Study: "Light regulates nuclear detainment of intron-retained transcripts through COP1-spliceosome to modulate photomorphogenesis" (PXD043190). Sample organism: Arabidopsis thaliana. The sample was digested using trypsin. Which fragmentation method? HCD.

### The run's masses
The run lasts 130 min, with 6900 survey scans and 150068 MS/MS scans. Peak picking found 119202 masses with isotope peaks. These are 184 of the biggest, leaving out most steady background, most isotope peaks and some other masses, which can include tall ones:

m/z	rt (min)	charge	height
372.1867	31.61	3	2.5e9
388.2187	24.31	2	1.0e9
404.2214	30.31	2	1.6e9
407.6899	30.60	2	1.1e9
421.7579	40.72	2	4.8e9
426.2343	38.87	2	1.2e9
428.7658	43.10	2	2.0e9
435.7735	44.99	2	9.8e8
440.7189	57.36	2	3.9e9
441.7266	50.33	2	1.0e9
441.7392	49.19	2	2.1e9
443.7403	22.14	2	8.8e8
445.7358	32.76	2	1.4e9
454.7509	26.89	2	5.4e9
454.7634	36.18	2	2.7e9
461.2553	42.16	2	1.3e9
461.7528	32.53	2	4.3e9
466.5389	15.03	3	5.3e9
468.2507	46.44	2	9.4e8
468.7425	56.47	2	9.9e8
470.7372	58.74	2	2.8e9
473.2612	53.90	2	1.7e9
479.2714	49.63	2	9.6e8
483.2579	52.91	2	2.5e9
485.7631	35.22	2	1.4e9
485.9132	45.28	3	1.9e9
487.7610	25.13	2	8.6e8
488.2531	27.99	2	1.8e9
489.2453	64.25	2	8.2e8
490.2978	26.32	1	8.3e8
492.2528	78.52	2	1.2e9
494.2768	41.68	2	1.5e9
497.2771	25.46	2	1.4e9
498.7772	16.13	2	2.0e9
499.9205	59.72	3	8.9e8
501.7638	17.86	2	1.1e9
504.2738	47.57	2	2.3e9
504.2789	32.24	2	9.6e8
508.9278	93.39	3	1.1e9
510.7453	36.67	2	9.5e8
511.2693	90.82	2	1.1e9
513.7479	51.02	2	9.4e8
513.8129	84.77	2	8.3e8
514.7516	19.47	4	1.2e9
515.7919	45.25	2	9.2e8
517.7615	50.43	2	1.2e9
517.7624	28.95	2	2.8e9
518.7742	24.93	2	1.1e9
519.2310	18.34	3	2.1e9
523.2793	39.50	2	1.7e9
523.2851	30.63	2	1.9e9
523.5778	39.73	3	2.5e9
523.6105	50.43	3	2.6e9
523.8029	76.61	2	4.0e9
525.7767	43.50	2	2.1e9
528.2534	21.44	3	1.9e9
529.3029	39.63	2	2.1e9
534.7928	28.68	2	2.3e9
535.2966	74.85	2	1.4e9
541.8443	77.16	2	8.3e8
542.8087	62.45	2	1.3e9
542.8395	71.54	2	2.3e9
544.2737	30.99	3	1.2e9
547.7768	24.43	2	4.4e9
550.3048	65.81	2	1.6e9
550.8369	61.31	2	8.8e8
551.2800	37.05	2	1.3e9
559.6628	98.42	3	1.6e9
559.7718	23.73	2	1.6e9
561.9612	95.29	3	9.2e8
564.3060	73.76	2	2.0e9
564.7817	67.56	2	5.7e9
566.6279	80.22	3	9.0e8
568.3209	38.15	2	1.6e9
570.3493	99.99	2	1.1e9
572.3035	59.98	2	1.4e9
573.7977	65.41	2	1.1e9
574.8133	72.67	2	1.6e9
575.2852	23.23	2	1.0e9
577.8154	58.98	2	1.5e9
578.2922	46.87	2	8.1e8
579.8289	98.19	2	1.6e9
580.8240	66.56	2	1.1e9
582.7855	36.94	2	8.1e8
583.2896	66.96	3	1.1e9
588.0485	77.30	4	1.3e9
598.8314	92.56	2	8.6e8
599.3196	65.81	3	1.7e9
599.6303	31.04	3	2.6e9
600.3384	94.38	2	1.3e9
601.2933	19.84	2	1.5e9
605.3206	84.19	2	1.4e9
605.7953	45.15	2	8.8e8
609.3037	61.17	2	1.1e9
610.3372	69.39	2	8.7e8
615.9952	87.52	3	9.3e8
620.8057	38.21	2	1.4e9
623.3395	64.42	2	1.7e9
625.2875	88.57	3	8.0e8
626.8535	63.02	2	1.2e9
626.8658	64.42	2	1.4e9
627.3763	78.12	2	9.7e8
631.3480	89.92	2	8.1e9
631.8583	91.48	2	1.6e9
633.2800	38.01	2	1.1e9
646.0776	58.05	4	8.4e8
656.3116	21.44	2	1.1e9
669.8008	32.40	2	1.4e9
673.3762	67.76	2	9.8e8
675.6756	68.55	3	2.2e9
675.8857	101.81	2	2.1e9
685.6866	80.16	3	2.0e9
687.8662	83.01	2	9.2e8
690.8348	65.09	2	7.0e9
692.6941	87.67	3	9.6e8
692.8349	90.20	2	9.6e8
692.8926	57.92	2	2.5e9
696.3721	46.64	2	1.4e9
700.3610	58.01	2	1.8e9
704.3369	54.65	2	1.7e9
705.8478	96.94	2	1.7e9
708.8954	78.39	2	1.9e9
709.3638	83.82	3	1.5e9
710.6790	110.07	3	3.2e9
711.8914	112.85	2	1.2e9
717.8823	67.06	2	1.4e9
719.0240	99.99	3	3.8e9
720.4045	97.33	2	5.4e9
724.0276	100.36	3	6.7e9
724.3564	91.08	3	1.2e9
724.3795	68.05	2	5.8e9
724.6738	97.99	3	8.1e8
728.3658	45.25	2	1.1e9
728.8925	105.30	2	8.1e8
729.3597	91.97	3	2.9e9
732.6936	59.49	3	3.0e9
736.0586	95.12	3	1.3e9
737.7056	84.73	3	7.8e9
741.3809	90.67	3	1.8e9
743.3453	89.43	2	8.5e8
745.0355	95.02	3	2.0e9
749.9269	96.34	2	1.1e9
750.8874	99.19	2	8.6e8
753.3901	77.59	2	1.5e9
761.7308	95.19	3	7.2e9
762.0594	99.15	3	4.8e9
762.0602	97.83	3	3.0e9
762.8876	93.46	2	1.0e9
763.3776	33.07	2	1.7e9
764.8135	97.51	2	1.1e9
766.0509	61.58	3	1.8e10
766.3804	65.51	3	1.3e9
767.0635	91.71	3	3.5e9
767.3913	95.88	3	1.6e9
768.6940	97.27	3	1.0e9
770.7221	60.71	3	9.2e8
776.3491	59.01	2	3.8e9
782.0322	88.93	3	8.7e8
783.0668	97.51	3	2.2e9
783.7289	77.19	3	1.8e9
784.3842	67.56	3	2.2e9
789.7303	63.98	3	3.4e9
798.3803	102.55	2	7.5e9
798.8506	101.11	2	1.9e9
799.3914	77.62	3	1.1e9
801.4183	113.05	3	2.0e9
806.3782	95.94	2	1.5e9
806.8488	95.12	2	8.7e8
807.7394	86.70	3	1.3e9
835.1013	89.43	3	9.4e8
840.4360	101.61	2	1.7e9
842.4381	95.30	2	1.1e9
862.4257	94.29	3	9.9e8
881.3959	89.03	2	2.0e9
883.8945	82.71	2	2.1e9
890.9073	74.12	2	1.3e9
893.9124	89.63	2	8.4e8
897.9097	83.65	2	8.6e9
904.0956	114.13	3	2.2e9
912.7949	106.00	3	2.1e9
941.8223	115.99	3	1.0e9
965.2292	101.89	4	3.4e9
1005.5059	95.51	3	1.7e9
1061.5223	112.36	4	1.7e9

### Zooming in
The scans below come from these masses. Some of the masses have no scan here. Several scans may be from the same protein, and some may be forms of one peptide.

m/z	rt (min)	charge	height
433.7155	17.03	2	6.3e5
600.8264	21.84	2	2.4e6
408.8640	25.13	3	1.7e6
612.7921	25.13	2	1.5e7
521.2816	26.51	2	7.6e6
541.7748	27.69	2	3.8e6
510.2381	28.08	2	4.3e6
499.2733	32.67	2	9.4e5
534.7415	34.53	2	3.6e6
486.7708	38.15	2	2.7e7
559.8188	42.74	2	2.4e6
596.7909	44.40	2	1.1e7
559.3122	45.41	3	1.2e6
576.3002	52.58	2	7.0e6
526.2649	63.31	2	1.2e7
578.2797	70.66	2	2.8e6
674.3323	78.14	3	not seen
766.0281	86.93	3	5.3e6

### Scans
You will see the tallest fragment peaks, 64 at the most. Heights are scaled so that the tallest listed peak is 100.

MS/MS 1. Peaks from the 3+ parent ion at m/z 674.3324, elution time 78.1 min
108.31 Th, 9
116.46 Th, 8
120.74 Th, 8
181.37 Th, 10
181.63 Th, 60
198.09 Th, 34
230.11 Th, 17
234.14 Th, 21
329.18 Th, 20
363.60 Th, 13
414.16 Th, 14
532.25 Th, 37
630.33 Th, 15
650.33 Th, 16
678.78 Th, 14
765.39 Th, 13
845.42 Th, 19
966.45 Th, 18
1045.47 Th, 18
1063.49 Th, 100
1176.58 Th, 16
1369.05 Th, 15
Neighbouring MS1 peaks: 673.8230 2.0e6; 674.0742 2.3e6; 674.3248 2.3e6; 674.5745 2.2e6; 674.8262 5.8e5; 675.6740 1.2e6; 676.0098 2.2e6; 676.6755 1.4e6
Marked peaks:
y_2+ +SK 234.14
y_6+ 650.33
y_9+ +SND 966.45
y_10+ +P 1063.49
y_10++ 532.25
y_11+ +L 1176.58
b_4+ 329.18
b_9+ 845.42
y_10-H2O+ 1045.47
b_3-H2O+ 198.09
internal-TQ 230.11
internal-PSND 414.16
Putative peptide: GSALGMVTQLPSNDETSVSK, 90%

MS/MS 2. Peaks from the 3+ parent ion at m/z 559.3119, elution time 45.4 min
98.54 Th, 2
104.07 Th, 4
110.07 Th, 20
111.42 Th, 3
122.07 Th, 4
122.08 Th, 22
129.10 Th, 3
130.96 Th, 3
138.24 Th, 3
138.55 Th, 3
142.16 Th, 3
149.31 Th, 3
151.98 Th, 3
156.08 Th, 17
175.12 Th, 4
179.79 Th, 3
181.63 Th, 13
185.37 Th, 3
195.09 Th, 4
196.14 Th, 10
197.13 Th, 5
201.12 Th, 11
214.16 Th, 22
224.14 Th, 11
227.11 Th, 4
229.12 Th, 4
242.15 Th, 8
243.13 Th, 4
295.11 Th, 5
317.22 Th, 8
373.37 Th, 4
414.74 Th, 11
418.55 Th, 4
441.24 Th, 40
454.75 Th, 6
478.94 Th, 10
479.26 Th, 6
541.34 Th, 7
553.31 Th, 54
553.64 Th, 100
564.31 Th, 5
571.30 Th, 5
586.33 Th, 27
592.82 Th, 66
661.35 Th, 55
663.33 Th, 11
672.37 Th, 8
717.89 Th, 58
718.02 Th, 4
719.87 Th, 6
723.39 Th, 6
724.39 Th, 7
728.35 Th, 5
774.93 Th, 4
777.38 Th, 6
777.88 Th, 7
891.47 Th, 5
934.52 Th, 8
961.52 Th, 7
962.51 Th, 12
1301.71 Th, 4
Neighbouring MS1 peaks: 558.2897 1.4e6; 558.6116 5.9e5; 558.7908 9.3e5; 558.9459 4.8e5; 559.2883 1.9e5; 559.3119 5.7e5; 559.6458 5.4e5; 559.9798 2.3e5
Marked peaks:
y_1+ +R 175.12
y_6+ 672.37
y_7++ +R 414.74
y_10++ +ALD 564.31
y_11++ +G 592.82
y_12++ +H 661.35
y_12+++ 441.24
y_13++ +I 717.89
b_2+ +QI 242.15
b_2-H2O+ 224.14
a_2+ 214.16
precursor-H2O+++ 553.31
precursor-NH3+++ 553.64
internal-HG 195.09
internal-LD-CO 201.12
internal-LD 229.12
internal-LE 243.13
H immonium 110.07
Putative peptide: QIIHGALDRPLETGR, 99%

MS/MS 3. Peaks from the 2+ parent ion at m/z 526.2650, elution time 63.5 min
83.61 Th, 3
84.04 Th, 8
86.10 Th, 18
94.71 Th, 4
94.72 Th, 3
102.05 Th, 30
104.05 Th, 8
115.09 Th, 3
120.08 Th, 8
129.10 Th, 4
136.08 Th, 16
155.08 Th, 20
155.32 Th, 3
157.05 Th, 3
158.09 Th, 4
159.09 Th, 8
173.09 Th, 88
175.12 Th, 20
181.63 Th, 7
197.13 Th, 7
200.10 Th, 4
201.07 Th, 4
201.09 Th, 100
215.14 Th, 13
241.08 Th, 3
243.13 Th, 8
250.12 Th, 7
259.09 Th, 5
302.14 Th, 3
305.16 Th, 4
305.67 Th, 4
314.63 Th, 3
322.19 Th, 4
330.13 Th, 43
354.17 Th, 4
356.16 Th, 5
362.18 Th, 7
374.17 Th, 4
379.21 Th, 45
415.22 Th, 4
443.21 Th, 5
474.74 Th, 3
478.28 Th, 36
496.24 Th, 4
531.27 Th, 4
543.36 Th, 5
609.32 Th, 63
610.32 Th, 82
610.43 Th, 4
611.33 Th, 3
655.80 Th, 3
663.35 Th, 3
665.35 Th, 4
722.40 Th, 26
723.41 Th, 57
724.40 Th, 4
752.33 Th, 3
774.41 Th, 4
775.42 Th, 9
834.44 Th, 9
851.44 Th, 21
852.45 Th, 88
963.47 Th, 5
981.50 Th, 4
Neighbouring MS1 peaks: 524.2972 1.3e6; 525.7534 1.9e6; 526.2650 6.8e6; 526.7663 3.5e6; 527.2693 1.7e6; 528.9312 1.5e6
Marked peaks:
y_1+ +R 175.12
y_2+ +F 322.19
y_3+ +G 379.21
y_4+ +V 478.28
y_5+ +M 609.32
y_5++ 305.16
y_6+ +I 722.40
y_7+ +E 851.44
b_2+ +AE 201.09
b_3+ +E 330.13
b_4+ +I 443.21
y_1-NH3+ 158.09
y_3-NH3+ 362.18
a_2+ 173.09
a_3+ 302.14
a_4+ 415.22
internal-EI-CO 215.14
internal-EE-H2O 241.08
internal-EI 243.13
internal-EE 259.09
internal-EIM-H2O 356.16
internal-EIM 374.17
E-H2O immonium 84.04
L/I immonium 86.10
E immonium 102.05
M immonium 104.05
F immonium 120.08
Putative peptide: AEEIMVGFR, 99%

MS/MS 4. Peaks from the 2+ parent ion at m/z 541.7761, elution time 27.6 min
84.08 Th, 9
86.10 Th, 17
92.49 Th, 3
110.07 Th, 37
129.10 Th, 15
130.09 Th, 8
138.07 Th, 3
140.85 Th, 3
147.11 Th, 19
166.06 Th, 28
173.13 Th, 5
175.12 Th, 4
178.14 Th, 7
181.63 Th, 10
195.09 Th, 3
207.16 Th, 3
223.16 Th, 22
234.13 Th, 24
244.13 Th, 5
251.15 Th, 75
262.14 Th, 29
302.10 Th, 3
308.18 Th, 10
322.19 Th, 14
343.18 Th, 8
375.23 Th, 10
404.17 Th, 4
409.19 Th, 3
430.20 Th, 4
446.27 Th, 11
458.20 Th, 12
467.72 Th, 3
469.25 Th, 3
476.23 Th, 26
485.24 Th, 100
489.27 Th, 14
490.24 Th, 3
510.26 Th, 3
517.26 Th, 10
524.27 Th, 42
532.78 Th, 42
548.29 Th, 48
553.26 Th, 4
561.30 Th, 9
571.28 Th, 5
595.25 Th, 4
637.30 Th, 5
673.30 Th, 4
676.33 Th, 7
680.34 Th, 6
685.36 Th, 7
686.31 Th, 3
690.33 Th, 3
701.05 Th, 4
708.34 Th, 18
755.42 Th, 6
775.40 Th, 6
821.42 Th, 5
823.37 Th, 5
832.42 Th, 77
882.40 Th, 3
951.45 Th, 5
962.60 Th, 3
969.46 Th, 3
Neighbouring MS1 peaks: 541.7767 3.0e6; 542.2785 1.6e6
Marked peaks:
y_1+ +K 147.11
y_2+ +D 262.14
y_3+ +I 375.23
y_4+ +A 446.27
y_5+ +D 561.30
y_6+ +D 676.33
y_7+ +V 775.40
y_8+ +G 832.42
y_9++ +H 485.24
b_2+ +LH 251.15
b_3+ +G 308.18
b_6+ +VDD 637.30
b_7+ +A 708.34
y_1-H2O+ 129.10
y_1-NH3+ 130.09
y_2-H2O+ 244.13
y_9-H2O++ 476.23
b_7-H2O+ 690.33
a_2+ 223.16
a_7+ 680.34
precursor-H2O++ 532.78
internal-HG 195.09
internal-DDA 302.10
internal-HGVD 409.19
K-NH3 immonium 84.08
L/I immonium 86.10
H immonium 110.07
Putative peptide: LHGVDDAIDK, 99%

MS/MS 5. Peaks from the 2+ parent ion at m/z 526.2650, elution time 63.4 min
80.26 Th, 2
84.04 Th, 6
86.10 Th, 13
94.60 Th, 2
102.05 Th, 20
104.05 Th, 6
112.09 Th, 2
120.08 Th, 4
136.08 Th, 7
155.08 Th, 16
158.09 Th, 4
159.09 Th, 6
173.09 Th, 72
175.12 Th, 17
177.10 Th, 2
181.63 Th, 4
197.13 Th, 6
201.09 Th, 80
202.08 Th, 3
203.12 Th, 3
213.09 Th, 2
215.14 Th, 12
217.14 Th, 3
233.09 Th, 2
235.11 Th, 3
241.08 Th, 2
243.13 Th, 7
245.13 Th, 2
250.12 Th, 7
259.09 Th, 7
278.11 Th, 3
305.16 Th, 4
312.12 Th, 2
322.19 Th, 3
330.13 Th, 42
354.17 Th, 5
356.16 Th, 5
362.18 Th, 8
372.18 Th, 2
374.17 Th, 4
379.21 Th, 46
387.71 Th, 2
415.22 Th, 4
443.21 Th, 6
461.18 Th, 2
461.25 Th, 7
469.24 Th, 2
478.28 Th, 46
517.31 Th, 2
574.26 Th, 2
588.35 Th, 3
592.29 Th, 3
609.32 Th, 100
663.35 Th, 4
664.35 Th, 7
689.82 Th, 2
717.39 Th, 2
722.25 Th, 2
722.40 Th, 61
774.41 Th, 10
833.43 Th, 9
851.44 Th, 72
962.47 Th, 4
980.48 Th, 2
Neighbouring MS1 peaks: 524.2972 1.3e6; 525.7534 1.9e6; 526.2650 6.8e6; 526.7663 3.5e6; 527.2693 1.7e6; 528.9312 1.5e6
The same precursor as scan 3 and at about the same time. The peaks in common include scan 3's y_1+, y_2+, y_3+, y_4+, y_5+, y_5++, y_6+ and y_7+.
Marked peaks:
y_1+ +R 175.12
y_2+ +F 322.19
y_3+ +G 379.21
y_4+ +V 478.28
y_5+ +M 609.32
y_5++ 305.16
y_6+ +I 722.40
y_7+ +E 851.44
y_8+ +E 980.48
b_2+ +AE 201.09
b_3+ +E 330.13
b_4+ +I 443.21
y_1-NH3+ 158.09
y_3-NH3+ 362.18
y_4-NH3+ 461.25
y_5-NH3+ 592.29
y_7-H2O+ 833.43
y_8-H2O+ 962.47
b_3-H2O+ 312.12
a_2+ 173.09
a_4+ 415.22
internal-EI-CO 215.14
internal-IM-CO 217.14
internal-EE-H2O 241.08
internal-EI 243.13
internal-IM 245.13
internal-EE 259.09
internal-EEI-H2O 354.17
internal-EIM-H2O 356.16
internal-EEI 372.18
internal-EIM 374.17
E-H2O immonium 84.04
L/I immonium 86.10
E immonium 102.05
M immonium 104.05
R-NH3 immonium 112.09
F immonium 120.08
Putative peptide: AEEIMVGFR, 99%

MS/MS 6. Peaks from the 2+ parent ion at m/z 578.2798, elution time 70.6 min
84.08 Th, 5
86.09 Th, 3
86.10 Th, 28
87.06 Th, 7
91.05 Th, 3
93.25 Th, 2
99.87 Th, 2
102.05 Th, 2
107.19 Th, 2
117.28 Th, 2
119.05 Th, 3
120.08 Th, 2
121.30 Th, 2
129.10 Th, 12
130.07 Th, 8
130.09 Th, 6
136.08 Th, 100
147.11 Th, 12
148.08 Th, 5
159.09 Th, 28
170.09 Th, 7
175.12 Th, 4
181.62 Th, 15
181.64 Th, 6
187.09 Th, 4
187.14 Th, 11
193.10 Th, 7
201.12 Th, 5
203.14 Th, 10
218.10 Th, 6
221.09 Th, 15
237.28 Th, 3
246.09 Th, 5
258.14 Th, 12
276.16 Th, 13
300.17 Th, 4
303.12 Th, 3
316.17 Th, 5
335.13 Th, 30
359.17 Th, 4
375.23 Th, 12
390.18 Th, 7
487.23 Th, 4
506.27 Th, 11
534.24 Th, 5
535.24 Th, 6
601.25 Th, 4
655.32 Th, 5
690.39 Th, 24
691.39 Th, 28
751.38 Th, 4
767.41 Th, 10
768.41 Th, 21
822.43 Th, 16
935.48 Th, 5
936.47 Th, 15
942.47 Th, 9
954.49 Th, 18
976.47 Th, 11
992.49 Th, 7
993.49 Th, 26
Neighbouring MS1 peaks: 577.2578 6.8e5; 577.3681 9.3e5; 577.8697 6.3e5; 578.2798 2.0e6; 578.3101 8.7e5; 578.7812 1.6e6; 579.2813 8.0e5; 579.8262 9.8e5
Marked peaks:
y_1+ +K 147.11
y_2+ +E 276.16
y_3+ +V 375.23
y_4+ +M 506.27
y_6+ +LA 690.39
y_8+ +NM 935.48
y_9+ +G 992.49
b_2+ +YG 221.09
b_3+ +N 335.13
y_1-H2O+ 129.10
y_1-NH3+ 130.09
y_2-H2O+ 258.14
a_2+ 193.10
internal-NM-CO 218.10
internal-NM 246.09
internal-MLA 316.17
internal-NML 359.17
K-NH3 immonium 84.08
L/I immonium 86.10
N immonium 87.06
E immonium 102.05
Y immonium 136.08
Putative peptide: YGNMLAMVEK, 99%

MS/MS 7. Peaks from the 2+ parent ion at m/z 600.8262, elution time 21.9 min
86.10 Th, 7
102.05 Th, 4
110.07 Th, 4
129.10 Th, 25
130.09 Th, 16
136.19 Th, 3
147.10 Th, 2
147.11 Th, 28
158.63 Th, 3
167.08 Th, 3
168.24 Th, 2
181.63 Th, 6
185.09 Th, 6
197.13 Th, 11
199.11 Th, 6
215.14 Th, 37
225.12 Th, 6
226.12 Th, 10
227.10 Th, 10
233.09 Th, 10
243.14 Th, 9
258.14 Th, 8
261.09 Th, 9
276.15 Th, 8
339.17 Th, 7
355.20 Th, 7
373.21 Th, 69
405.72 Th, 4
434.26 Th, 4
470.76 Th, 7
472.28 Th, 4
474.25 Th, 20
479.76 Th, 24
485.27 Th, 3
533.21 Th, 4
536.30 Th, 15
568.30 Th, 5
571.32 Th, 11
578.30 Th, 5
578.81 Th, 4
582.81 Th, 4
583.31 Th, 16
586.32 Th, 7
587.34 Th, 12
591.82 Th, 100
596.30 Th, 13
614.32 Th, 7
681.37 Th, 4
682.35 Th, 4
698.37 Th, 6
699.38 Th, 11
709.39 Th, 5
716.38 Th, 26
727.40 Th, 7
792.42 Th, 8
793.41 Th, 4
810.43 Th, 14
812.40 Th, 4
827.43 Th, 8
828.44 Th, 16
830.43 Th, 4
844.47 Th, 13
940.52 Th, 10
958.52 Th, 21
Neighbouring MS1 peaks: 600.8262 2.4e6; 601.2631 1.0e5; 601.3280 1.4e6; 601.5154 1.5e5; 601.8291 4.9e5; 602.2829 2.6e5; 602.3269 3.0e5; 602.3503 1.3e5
Marked peaks:
y_1+ +K 147.11
y_2+ +E 276.15
y_3+ +P 373.21
y_4+ +T 474.25
y_5+ +I 587.34
y_6+ +E 716.38
y_7+ +K 844.47
y_8+ +N 958.52
y_8++ 479.76
y_9++ +L 536.30
b_4+ 485.27
b_5+ +E 614.32
b_6+ +I 727.40
b_7+ +T 828.44
y_1-H2O+ 129.10
y_1-NH3+ 130.09
y_2-H2O+ 258.14
y_3-H2O+ 355.20
y_6-H2O+ 698.37
y_8-H2O+ 940.52
y_8-H2O++ 470.76
b_2-H2O+ 225.12
b_3-H2O+ 339.17
b_5-H2O+ 596.30
b_6-H2O+ 709.39
b_7-H2O+ 810.43
b_7-H2O++ 405.72
a_1+ 102.05
a_2+ 215.14
a_5+ 586.32
precursor-H2O++ 591.82
internal-TP 199.11
internal-PE 227.10
internal-KEIT 472.28
L/I immonium 86.10
Putative peptide: ELNKEITPEK, 99%

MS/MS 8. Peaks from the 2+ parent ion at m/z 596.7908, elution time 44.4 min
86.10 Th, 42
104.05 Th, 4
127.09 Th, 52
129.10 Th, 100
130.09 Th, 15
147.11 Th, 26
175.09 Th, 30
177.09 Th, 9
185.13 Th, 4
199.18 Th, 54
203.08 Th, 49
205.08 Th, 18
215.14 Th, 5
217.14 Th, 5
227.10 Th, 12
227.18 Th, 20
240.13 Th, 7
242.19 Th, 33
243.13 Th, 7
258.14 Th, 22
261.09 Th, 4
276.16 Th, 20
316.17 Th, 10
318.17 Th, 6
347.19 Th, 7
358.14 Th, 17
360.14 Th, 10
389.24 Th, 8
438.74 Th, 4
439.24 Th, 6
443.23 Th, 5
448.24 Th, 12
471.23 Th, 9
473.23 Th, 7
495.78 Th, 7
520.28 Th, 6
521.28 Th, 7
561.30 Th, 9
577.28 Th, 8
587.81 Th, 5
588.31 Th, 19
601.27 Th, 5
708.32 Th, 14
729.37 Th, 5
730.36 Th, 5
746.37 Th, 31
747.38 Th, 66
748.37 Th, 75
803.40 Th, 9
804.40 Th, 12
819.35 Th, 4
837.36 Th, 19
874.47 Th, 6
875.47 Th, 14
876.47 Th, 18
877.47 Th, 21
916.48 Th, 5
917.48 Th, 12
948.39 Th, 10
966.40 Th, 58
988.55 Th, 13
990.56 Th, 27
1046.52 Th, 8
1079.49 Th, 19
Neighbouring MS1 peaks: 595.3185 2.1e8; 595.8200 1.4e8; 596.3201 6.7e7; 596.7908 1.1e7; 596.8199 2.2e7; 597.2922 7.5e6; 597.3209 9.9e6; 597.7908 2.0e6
Marked peaks:
y_1+ +K 147.11
y_2+ +E 276.16
y_3+ +A 347.19
y_4+ +T 448.24
y_5+ +E 577.28
y_6+ +M 708.32
y_7+ +E 837.36
y_8+ +E 966.40
y_9+ +L 1079.49
b_2+ +IL 227.18
y_1-H2O+ 129.10
y_1-NH3+ 130.09
y_2-H2O+ 258.14
y_7-H2O+ 819.35
y_8-H2O+ 948.39
a_2+ 199.18
L/I immonium 86.10
M immonium 104.05
Putative peptide: ILEEMETAEK, 99%

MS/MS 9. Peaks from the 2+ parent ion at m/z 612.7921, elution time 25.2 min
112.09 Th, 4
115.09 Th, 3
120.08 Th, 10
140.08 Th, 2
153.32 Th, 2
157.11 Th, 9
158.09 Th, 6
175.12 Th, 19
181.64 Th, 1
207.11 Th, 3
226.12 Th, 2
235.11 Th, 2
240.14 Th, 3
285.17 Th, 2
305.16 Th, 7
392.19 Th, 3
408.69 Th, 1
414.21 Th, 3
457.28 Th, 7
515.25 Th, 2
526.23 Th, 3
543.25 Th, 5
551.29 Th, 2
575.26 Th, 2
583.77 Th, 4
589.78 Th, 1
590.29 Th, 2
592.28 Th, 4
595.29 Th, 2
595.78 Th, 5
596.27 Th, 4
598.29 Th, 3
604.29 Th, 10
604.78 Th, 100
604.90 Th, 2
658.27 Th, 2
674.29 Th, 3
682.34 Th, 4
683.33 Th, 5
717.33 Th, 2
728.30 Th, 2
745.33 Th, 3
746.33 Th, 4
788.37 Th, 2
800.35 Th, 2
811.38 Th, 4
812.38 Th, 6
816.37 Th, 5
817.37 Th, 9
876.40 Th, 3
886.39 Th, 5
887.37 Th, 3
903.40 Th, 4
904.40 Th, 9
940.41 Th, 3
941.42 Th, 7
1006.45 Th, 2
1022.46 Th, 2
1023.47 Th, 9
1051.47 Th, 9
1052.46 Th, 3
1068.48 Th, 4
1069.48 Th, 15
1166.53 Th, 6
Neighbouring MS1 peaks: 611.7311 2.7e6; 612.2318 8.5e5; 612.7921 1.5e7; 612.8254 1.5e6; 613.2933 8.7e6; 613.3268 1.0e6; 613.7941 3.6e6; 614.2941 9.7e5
Marked peaks:
y_1+ +R 175.12
y_5+ 551.29
y_6+ +M 682.34
y_7+ +E 811.38
y_8+ +E 940.41
y_9+ +Q 1068.48
b_2+ +RQ 285.17
b_3+ +E 414.21
b_4+ +E 543.25
b_5+ +M 674.29
b_6+ +A 745.33
b_7+ +A 816.37
b_7++ 408.69
b_8+ +S 903.40
y_1-H2O+ 157.11
y_1-NH3+ 158.09
y_2-NH3+ 305.16
y_3-NH3+ 392.19
b_4-NH3+ 526.23
b_6-NH3+ 728.30
a_4+ 515.25
a_6+ 717.33
a_7+ 788.37
precursor-NH3++ 604.29
R-NH3 immonium 112.09
F immonium 120.08
Putative peptide: RQEEMAASFR, 99%

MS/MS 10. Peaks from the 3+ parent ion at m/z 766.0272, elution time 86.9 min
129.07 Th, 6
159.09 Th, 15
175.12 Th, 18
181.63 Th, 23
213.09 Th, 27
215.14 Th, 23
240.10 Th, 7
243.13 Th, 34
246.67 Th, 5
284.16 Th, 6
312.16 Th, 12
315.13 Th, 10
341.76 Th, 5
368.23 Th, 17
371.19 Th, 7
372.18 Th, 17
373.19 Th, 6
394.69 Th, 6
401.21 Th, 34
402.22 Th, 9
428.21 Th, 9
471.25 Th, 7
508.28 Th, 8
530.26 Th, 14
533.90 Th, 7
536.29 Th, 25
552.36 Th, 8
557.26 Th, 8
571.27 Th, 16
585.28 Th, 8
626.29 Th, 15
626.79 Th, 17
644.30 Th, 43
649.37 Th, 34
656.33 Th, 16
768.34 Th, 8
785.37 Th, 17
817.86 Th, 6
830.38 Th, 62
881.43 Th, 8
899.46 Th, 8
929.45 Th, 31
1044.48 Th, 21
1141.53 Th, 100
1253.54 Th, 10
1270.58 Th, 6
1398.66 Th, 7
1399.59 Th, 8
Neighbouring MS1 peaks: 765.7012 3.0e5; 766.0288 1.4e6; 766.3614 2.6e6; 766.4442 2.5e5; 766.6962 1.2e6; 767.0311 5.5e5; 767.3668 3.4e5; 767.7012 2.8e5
Marked peaks: -
Putative peptide: unknown

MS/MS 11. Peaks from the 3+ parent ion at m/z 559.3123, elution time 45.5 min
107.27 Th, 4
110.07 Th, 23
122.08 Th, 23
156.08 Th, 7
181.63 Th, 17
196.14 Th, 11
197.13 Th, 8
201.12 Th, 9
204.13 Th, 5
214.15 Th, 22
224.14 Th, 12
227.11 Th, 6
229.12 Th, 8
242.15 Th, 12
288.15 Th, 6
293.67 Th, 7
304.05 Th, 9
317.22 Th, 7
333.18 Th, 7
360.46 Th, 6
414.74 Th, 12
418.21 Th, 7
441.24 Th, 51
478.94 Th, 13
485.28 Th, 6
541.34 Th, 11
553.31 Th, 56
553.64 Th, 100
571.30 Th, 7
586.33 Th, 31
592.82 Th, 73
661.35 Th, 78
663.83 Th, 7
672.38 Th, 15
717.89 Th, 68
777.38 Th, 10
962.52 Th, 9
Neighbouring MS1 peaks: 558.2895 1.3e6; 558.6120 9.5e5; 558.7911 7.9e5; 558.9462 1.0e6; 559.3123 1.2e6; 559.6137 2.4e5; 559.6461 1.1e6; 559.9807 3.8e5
Same precursor as scan 2 and at about the same time. Shared peaks include scan 2's b_2+, y_7++, y_11++, y_12++, y_12+++ and y_13++.
Marked peaks:
y_7++ 414.74
y_11++ 592.82
y_12++ +H 661.35
y_12+++ 441.24
y_13++ +I 717.89
y_13+++ 478.94
b_2+ +QI 242.15
b_2-H2O+ 224.14
a_2+ 214.15
precursor-H2O+++ 553.31
precursor-NH3+++ 553.64
internal-LD-CO 201.12
internal-LD 229.12
H immonium 110.07
Putative peptide: QIIHGALDRPLETGR, 90%

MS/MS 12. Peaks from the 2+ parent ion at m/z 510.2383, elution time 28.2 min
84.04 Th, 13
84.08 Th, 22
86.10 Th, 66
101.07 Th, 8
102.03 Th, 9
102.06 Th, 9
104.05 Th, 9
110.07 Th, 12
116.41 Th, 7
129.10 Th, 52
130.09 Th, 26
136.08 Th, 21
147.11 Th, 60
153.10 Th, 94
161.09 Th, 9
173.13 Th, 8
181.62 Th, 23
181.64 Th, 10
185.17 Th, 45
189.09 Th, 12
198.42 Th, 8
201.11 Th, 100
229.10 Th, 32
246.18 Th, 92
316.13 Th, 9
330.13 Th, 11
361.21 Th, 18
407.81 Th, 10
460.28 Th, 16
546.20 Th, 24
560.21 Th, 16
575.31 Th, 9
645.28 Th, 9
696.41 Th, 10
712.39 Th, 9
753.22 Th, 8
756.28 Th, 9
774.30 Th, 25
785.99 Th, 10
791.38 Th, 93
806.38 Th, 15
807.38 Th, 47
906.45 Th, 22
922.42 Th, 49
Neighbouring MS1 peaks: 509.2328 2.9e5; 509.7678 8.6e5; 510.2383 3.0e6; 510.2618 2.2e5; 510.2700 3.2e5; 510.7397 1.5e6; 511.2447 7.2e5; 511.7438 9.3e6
Marked peaks:
y_1+ +K 147.11
y_2+ +V 246.18
y_3+ +D 361.21
y_4+ +V 460.28
y_5+ +D 575.31
y_7+ +SE 791.38
y_8+ +M 922.42
b_2+ +PM 229.10
b_3+ +S 316.13
b_5+ +ED 560.21
b_7+ +VD 774.30
y_1-H2O+ 129.10
y_1-NH3+ 130.09
b_7-H2O+ 756.28
a_2+ 201.11
E-H2O immonium 84.04
K-NH3 immonium 84.08
E immonium 102.06
M immonium 104.05
Putative peptide: PMSEDVDVK, 99%

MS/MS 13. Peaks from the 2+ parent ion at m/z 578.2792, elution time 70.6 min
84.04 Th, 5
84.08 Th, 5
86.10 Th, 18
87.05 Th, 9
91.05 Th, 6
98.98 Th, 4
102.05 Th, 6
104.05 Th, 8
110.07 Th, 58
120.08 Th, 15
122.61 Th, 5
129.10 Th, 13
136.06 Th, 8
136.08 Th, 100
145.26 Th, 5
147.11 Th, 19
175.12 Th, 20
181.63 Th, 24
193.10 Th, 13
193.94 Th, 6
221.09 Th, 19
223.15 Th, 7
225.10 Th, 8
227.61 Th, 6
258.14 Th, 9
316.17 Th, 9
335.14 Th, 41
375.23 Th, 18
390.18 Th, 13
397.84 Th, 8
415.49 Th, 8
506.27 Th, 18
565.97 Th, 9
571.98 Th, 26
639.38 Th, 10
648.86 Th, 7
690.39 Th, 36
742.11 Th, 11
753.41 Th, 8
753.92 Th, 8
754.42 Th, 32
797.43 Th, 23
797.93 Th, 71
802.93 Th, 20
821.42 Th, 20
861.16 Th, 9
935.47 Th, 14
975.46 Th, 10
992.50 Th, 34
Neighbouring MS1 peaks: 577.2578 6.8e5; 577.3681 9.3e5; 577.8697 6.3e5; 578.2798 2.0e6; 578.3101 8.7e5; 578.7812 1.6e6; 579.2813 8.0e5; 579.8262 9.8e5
The same precursor as scan 6 and at about the same time. Shared peaks include that scan's b_2+, b_3+, y_1+, y_3+, y_4+, y_6+, y_8+ and y_9+.
Marked peaks:
y_1+ +K 147.11
y_3+ +VE 375.23
y_4+ +M 506.27
y_6+ +LA 690.39
y_7+ +M 821.42
y_8+ +N 935.47
y_9+ +G 992.50
b_2+ +YG 221.09
b_3+ +N 335.14
y_1-H2O+ 129.10
y_2-H2O+ 258.14
y_9-NH3+ 975.46
a_2+ 193.10
E-H2O immonium 84.04
K-NH3 immonium 84.08
L/I immonium 86.10
N immonium 87.05
E immonium 102.05
M immonium 104.05
Y immonium 136.08
Putative peptide: YGNMLAMVEK, 99%

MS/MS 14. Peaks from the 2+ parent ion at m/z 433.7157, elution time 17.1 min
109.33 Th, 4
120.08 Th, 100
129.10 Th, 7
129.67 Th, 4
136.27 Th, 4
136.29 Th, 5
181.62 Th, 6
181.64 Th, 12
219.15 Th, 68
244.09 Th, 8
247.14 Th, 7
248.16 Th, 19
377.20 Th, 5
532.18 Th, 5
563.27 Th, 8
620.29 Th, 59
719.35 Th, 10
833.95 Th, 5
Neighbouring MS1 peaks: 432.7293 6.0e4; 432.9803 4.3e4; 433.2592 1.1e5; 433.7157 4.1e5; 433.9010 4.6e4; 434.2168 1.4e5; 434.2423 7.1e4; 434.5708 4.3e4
Marked peaks:
y_2+ +TK 248.16
y_3+ +E 377.20
y_5+ +GE 563.27
y_6+ +G 620.29
y_7+ +V 719.35
b_2+ +FV 247.14
y_1-H2O+ 129.10
a_2+ 219.15
internal-GGE 244.09
F immonium 120.08
Putative peptide: FVGGEETK, 99%

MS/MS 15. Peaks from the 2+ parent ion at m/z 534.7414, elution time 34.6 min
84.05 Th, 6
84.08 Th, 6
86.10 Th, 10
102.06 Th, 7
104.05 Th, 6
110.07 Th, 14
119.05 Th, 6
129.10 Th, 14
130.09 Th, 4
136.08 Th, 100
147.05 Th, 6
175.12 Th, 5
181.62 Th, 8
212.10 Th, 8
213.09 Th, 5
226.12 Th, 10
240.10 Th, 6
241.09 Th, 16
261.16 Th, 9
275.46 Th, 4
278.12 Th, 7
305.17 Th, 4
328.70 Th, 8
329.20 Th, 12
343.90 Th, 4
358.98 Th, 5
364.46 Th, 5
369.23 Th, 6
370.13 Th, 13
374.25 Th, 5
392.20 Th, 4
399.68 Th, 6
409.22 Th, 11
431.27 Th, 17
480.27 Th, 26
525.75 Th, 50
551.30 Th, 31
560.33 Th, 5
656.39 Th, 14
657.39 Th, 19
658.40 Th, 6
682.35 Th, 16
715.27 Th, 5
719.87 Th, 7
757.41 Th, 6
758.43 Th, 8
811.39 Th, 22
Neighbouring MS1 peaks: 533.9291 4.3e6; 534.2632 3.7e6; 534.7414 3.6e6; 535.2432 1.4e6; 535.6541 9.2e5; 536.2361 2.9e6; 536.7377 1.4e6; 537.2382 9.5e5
Relative to scan 9, the neutral mass is about 156.10 Da lighter. Shared peaks include that scan's y_1+, y_5+, y_6+ and y_7+.
Marked peaks:
y_1+ +R 175.12
y_3+ +SF 409.22
y_4+ +A 480.27
y_5+ +A 551.30
y_6+ +M 682.35
y_7+ +E 811.39
y_2-NH3+ 305.17
y_3-NH3+ 392.20
b_2-H2O+ 240.10
b_2-NH3+ 241.09
b_3-NH3+ 370.13
precursor-H2O++ 525.75
E-H2O immonium 84.05
E immonium 102.06
M immonium 104.05
Putative peptide: QEEMAASFR, 99%

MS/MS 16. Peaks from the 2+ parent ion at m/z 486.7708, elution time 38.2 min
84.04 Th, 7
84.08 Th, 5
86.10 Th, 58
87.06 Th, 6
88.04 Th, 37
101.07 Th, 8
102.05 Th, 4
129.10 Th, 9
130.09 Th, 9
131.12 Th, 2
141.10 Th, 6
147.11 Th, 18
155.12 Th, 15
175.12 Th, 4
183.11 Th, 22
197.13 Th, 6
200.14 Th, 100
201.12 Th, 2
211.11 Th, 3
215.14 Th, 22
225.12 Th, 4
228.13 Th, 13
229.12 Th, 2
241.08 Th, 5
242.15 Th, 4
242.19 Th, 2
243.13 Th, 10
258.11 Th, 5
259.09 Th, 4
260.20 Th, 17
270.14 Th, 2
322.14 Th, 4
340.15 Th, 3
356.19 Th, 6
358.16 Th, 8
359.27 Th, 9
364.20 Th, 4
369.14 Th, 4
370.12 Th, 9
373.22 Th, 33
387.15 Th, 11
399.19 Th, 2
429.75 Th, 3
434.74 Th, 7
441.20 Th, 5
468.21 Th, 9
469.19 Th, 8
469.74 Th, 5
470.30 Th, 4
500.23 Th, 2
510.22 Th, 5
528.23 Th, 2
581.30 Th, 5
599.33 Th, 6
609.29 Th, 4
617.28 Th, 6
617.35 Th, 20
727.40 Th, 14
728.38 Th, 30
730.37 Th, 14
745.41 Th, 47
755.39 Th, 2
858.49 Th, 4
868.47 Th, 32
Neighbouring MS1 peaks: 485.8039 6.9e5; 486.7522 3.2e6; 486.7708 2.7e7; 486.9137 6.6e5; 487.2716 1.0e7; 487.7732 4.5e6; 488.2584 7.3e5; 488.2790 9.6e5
Marked peaks:
y_1+ +K 147.11
y_2+ +I 260.20
y_3+ +V 359.27
y_5+ +EE 617.35
y_6+ +Q 745.41
y_7+ +L 858.49
y_7++ 429.75
b_2+ +NL 228.13
b_3+ +Q 356.19
y_1-H2O+ 129.10
y_1-NH3+ 130.09
y_2-H2O+ 242.19
y_4-H2O+ 470.30
y_6-H2O+ 727.40
y_6-NH3+ 728.38
y_6-H2O++ 364.20
b_2-NH3+ 211.11
b_4-NH3+ 468.21
a_1+ 87.06
a_2+ 200.14
internal-EV-CO 201.12
internal-EV 229.12
internal-EE-H2O 241.08
internal-LQ 242.15
internal-QE 258.11
internal-EE 259.09
internal-EEV-H2O 340.15
internal-EEV 358.16
internal-QEE-H2O 369.14
internal-QEE 387.15
internal-LQEE 500.23
E-H2O immonium 84.04
K-NH3 immonium 84.08
L/I immonium 86.10
Q immonium 101.07
E immonium 102.05
Putative peptide: NLQEEVIK, 99%

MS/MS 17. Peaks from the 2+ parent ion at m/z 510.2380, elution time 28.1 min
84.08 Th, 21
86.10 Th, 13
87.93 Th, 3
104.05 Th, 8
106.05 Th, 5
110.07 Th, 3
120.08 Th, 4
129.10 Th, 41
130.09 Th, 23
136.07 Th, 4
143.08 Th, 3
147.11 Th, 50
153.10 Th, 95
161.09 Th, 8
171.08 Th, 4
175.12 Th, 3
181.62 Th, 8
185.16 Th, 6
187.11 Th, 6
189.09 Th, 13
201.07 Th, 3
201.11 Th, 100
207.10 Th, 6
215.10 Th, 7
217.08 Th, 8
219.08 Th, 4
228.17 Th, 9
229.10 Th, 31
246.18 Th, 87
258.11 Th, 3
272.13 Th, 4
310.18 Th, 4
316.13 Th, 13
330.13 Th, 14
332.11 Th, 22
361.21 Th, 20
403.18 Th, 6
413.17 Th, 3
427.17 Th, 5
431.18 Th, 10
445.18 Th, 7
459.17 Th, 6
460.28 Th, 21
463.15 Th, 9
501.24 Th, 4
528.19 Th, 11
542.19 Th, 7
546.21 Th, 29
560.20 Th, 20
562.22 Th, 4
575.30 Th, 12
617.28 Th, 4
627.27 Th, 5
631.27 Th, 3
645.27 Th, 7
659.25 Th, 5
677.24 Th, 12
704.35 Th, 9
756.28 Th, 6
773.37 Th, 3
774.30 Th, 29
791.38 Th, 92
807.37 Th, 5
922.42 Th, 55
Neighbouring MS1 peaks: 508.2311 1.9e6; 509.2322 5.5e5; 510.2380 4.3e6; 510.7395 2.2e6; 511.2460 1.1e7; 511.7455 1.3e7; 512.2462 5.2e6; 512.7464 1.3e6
Same precursor as scan 12 and at about the same time. Shared peaks include scan 12's b_7+, y_1+, y_2+, y_3+, y_4+, y_5+, y_7+ and y_8+.
Marked peaks:
y_1+ +K 147.11
y_2+ +V 246.18
y_3+ +D 361.21
y_4+ +V 460.28
y_5+ +D 575.30
y_6+ +E 704.35
y_7+ +S 791.38
y_8+ +M 922.42
b_2+ +PM 229.10
b_3+ +S 316.13
b_4+ +E 445.18
b_5+ +D 560.20
b_7+ +VD 774.30
y_1-H2O+ 129.10
y_1-NH3+ 130.09
y_2-H2O+ 228.17
y_7-H2O+ 773.37
b_4-H2O+ 427.17
b_5-H2O+ 542.19
b_7-H2O+ 756.28
a_2+ 201.11
precursor-H2O++ 501.24
internal-DV-CO 187.11
internal-SE-CO 189.09
internal-DV 215.10
internal-SE 217.08
internal-MS 219.08
internal-DVD 330.13
internal-SED 332.11
internal-SEDV 431.18
internal-EDVD 459.17
internal-MSED 463.15
K-NH3 immonium 84.08
M immonium 104.05
Putative peptide: PMSEDVDVK, 99%

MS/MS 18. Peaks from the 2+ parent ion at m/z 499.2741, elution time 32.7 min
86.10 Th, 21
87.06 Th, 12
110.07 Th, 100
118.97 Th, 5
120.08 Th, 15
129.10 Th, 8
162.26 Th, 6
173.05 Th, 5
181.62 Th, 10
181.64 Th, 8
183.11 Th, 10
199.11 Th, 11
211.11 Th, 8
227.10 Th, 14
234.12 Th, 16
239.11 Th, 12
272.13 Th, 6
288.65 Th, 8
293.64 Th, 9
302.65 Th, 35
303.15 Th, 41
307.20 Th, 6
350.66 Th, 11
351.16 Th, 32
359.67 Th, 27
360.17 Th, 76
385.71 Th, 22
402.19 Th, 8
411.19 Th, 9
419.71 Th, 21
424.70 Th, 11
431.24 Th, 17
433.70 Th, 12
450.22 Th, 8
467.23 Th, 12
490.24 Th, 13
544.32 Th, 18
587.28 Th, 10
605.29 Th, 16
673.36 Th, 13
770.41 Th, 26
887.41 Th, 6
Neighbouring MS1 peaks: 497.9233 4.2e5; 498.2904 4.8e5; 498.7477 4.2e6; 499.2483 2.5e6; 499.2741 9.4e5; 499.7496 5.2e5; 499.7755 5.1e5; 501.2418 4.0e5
Marked peaks:
y_5+ 431.24
y_6+ +I 544.32
y_7+ +E 673.36
y_8+ +P 770.41
y_8++ 385.71
b_2-NH3+ 211.11
L/I immonium 86.10
N immonium 87.06
Putative peptide: LNPEIAGAGR, 90%

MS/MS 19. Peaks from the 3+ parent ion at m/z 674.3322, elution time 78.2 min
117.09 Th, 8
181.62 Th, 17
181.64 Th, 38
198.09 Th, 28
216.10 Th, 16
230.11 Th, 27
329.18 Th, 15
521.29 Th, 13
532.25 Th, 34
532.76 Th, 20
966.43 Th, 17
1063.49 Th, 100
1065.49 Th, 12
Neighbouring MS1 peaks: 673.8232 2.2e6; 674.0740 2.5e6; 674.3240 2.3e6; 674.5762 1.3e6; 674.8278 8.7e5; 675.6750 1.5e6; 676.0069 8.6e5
Same precursor as scan 1 and at about the same time. The peaks in common include scan 1's b_4+, y_9+, y_10+ and y_10++.
Marked peaks:
y_5+ 521.29
y_9+ 966.43
y_10+ +P 1063.49
y_10++ 532.25
b_3+ +GSA 216.10
b_4+ +L 329.18
b_3-H2O+ 198.09
internal-TQ 230.11
Putative peptide: GSALGMVTQLPSNDETSVSK, 90%

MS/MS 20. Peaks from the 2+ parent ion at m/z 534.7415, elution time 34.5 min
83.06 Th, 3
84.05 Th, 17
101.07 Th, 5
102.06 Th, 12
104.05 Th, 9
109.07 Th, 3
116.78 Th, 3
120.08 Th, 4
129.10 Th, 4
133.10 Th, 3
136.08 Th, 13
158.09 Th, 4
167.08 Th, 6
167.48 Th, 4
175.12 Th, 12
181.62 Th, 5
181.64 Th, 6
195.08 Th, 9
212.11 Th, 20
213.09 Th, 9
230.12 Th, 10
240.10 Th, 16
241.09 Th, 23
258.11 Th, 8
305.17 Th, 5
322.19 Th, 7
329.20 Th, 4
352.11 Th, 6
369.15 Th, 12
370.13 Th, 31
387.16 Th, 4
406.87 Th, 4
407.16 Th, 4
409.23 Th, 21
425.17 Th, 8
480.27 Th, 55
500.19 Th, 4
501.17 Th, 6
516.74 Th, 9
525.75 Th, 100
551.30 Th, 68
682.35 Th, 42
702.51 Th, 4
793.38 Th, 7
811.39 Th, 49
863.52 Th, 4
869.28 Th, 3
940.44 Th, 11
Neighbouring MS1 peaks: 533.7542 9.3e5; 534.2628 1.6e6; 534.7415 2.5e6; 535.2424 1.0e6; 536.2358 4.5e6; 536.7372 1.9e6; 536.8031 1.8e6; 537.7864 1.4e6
The same precursor as scan 15 and at about the same time. The peaks in common include that scan's y_1+, y_3+, y_4+, y_5+, y_6+ and y_7+.
Marked peaks:
y_1+ +R 175.12
y_2+ +F 322.19
y_3+ +S 409.23
y_4+ +A 480.27
y_5+ +A 551.30
y_6+ +M 682.35
y_7+ +E 811.39
y_8+ +E 940.44
b_2+ +QE 258.11
b_3+ +E 387.16
y_1-NH3+ 158.09
y_2-NH3+ 305.17
y_7-H2O+ 793.38
b_2-H2O+ 240.10
b_2-NH3+ 241.09
b_3-H2O+ 369.15
b_3-NH3+ 370.13
b_4-H2O+ 500.19
b_4-NH3+ 501.17
a_1+ 101.07
a_2+ 230.12
precursor-H2O++ 525.75
E-H2O immonium 84.05
E immonium 102.06
M immonium 104.05
F immonium 120.08
Putative peptide: QEEMAASFR, 99%

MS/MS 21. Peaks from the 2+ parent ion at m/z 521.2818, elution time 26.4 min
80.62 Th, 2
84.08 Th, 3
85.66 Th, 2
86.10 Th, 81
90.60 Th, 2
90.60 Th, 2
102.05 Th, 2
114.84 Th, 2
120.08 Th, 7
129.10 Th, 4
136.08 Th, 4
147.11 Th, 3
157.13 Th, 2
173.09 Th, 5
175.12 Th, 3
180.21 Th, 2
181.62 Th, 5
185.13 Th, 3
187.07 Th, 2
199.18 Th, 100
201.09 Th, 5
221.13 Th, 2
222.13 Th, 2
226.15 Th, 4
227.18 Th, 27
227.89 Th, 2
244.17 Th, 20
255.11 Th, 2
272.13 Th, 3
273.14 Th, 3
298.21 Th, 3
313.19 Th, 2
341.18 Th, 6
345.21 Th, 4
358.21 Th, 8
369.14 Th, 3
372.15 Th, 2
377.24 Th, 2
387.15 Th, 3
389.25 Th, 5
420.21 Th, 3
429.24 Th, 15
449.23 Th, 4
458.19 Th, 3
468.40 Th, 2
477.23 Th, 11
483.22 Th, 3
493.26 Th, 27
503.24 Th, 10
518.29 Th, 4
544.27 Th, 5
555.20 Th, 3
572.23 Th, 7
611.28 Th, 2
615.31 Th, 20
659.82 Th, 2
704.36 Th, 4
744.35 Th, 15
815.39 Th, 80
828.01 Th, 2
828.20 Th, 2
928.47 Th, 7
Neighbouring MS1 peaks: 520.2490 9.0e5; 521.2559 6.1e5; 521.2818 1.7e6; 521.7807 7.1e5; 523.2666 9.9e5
Marked peaks:
y_1+ +K 147.11
y_2+ +P 244.17
y_3+ +N 358.21
y_4+ +A 429.24
y_5+ +D 544.27
y_6+ +A 615.31
y_7+ +E 744.35
y_8+ +A 815.39
y_9+ +I 928.47
b_2+ +LI 227.18
b_3+ +A 298.21
y_1-H2O+ 129.10
y_2-H2O+ 226.15
y_3-NH3+ 341.18
a_2+ 199.18
internal-IA-CO 157.13
internal-AE-CO 173.09
internal-IA 185.13
internal-AD 187.07
internal-AE 201.09
internal-ADAN 372.15
internal-AEAD 387.15
K-NH3 immonium 84.08
L/I immonium 86.10
E immonium 102.05
Putative peptide: LIAEADANPK, 99%

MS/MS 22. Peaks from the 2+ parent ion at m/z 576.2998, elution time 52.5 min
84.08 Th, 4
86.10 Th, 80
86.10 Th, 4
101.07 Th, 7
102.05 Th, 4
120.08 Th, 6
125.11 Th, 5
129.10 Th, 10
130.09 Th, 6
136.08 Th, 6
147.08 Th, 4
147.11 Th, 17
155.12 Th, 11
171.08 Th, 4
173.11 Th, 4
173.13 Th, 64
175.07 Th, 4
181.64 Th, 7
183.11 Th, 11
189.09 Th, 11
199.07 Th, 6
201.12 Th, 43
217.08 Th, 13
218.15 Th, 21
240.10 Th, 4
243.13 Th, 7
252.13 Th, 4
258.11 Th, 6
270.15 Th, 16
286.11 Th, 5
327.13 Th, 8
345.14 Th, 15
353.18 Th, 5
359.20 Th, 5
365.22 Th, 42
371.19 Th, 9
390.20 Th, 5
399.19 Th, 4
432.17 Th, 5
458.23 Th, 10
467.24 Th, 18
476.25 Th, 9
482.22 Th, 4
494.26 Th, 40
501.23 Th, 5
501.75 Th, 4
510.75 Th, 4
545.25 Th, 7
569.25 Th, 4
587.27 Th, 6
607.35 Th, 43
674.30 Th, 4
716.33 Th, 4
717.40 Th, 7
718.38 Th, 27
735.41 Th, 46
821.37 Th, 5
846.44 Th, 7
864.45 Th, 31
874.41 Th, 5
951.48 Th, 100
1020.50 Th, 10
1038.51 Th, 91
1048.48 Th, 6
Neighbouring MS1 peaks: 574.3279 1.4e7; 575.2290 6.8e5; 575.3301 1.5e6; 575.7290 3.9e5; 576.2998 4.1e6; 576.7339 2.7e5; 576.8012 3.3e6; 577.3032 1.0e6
Marked peaks:
y_1+ +K 147.11
y_2+ +A 218.15
y_3+ +F 365.22
y_4+ +E 494.26
y_5+ +L 607.35
y_6+ +Q 735.41
y_7+ +E 864.45
y_8+ +S 951.48
y_9+ +S 1038.51
b_2+ +LS 201.12
b_5+ +SEQ 545.25
y_1-H2O+ 129.10
y_1-NH3+ 130.09
y_4-H2O+ 476.25
y_6-H2O+ 717.40
y_6-NH3+ 718.38
y_6-H2O++ 359.20
y_7-H2O+ 846.44
y_8-H2O++ 467.24
y_9-H2O+ 1020.50
y_9-H2O++ 510.75
b_2-H2O+ 183.11
b_3-H2O+ 270.15
b_4-H2O+ 399.19
a_2+ 173.13
internal-SS-CO 147.08
internal-SS 175.07
internal-SE-CO 189.09
internal-SE-H2O 199.07
internal-SE 217.08
internal-EQ-H2O 240.10
internal-LE 243.13
internal-EQ 258.11
internal-SEQ-H2O 327.13
internal-SEQ 345.14
internal-EQL-H2O 353.18
internal-EQL 371.19
internal-LEF 390.20
internal-SSEQ 432.17
internal-SEQL 458.23
K-NH3 immonium 84.08
L/I immonium 86.10
Q immonium 101.07
E immonium 102.05
F immonium 120.08
Putative peptide: LSSEQLEFAK, 99%

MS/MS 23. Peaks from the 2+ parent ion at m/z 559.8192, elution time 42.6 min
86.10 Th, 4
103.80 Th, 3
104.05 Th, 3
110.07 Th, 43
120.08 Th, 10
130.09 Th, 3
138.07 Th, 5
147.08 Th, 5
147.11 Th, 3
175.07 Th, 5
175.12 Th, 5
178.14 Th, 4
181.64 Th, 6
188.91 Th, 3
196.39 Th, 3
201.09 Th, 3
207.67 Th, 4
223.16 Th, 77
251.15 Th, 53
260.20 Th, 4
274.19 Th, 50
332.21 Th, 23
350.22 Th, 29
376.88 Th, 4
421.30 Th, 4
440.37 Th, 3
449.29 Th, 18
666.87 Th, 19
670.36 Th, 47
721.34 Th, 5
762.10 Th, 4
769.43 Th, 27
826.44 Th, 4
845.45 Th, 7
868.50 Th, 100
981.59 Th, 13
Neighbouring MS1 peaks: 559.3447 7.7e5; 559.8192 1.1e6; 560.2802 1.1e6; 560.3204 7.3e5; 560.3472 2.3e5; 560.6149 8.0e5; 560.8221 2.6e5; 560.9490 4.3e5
Marked peaks:
y_1+ +R 175.12
y_2+ +V 274.19
y_6+ 670.36
y_7+ +V 769.43
y_8+ +V 868.50
y_9+ +I 981.59
b_2+ +HI 251.15
b_3+ +V 350.22
b_4+ +V 449.29
b_3-H2O+ 332.21
a_2+ 223.16
a_4+ 421.30
L/I immonium 86.10
H immonium 110.07
Putative peptide: HIVVPSPDVR, 99%

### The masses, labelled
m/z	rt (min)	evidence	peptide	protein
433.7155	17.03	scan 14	FVGGEETK	FTSH11
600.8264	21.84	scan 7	ELNKEITPEK	FTSH11
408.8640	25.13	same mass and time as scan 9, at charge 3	RQEEMAASFR	CDC5
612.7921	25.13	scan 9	RQEEMAASFR	CDC5
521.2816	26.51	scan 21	LIAEADANPK	FTSH11
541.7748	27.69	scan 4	LHGVDDAIDK	VTI12
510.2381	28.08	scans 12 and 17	PMSEDVDVK	FTSH11
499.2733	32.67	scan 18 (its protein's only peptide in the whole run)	LNPEIAGAGR	LPXC2 (or a close relative) (rests on one peptide)
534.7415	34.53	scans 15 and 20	QEEMAASFR	CDC5
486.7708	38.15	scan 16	NLQEEVIK	CDC5
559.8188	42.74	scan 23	HIVVPSPDVR	FTSH11
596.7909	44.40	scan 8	ILEEMETAEK	PSB27-1
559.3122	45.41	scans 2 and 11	QIIHGALDRPLETGR	Uncharacterized protein At2g25800 (O82317)
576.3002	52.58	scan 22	LSSEQLEFAK	FTSH11
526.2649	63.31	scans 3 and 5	AEEIMVGFR	CDC5
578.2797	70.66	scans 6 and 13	YGNMLAMVEK	CDC5
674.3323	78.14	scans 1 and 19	GSALGMVTQLPSNDETSVSK	FTSH11
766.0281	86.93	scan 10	not assigned	-

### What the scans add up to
- Scans 1, 7, 12, 14, 17, 19, 21, 22 and 23: 7 peptides of ATP-dependent zinc metalloprotease FTSH 11, chloroplastic/mitochondrial (FTSH11, Q9FGM0). These scans cover residues 106-113, 179-188, 347-356, 522-531, 545-553, 586-595 and 646-665 of its 806 residues.
- Scans 3, 5, 6, 9, 13, 15, 16 and 20: 5 peptides of Cell division cycle 5-like protein (CDC5, P92948). These scans cover residues 758-767, 770-777 and 789-807 of its 844 residues.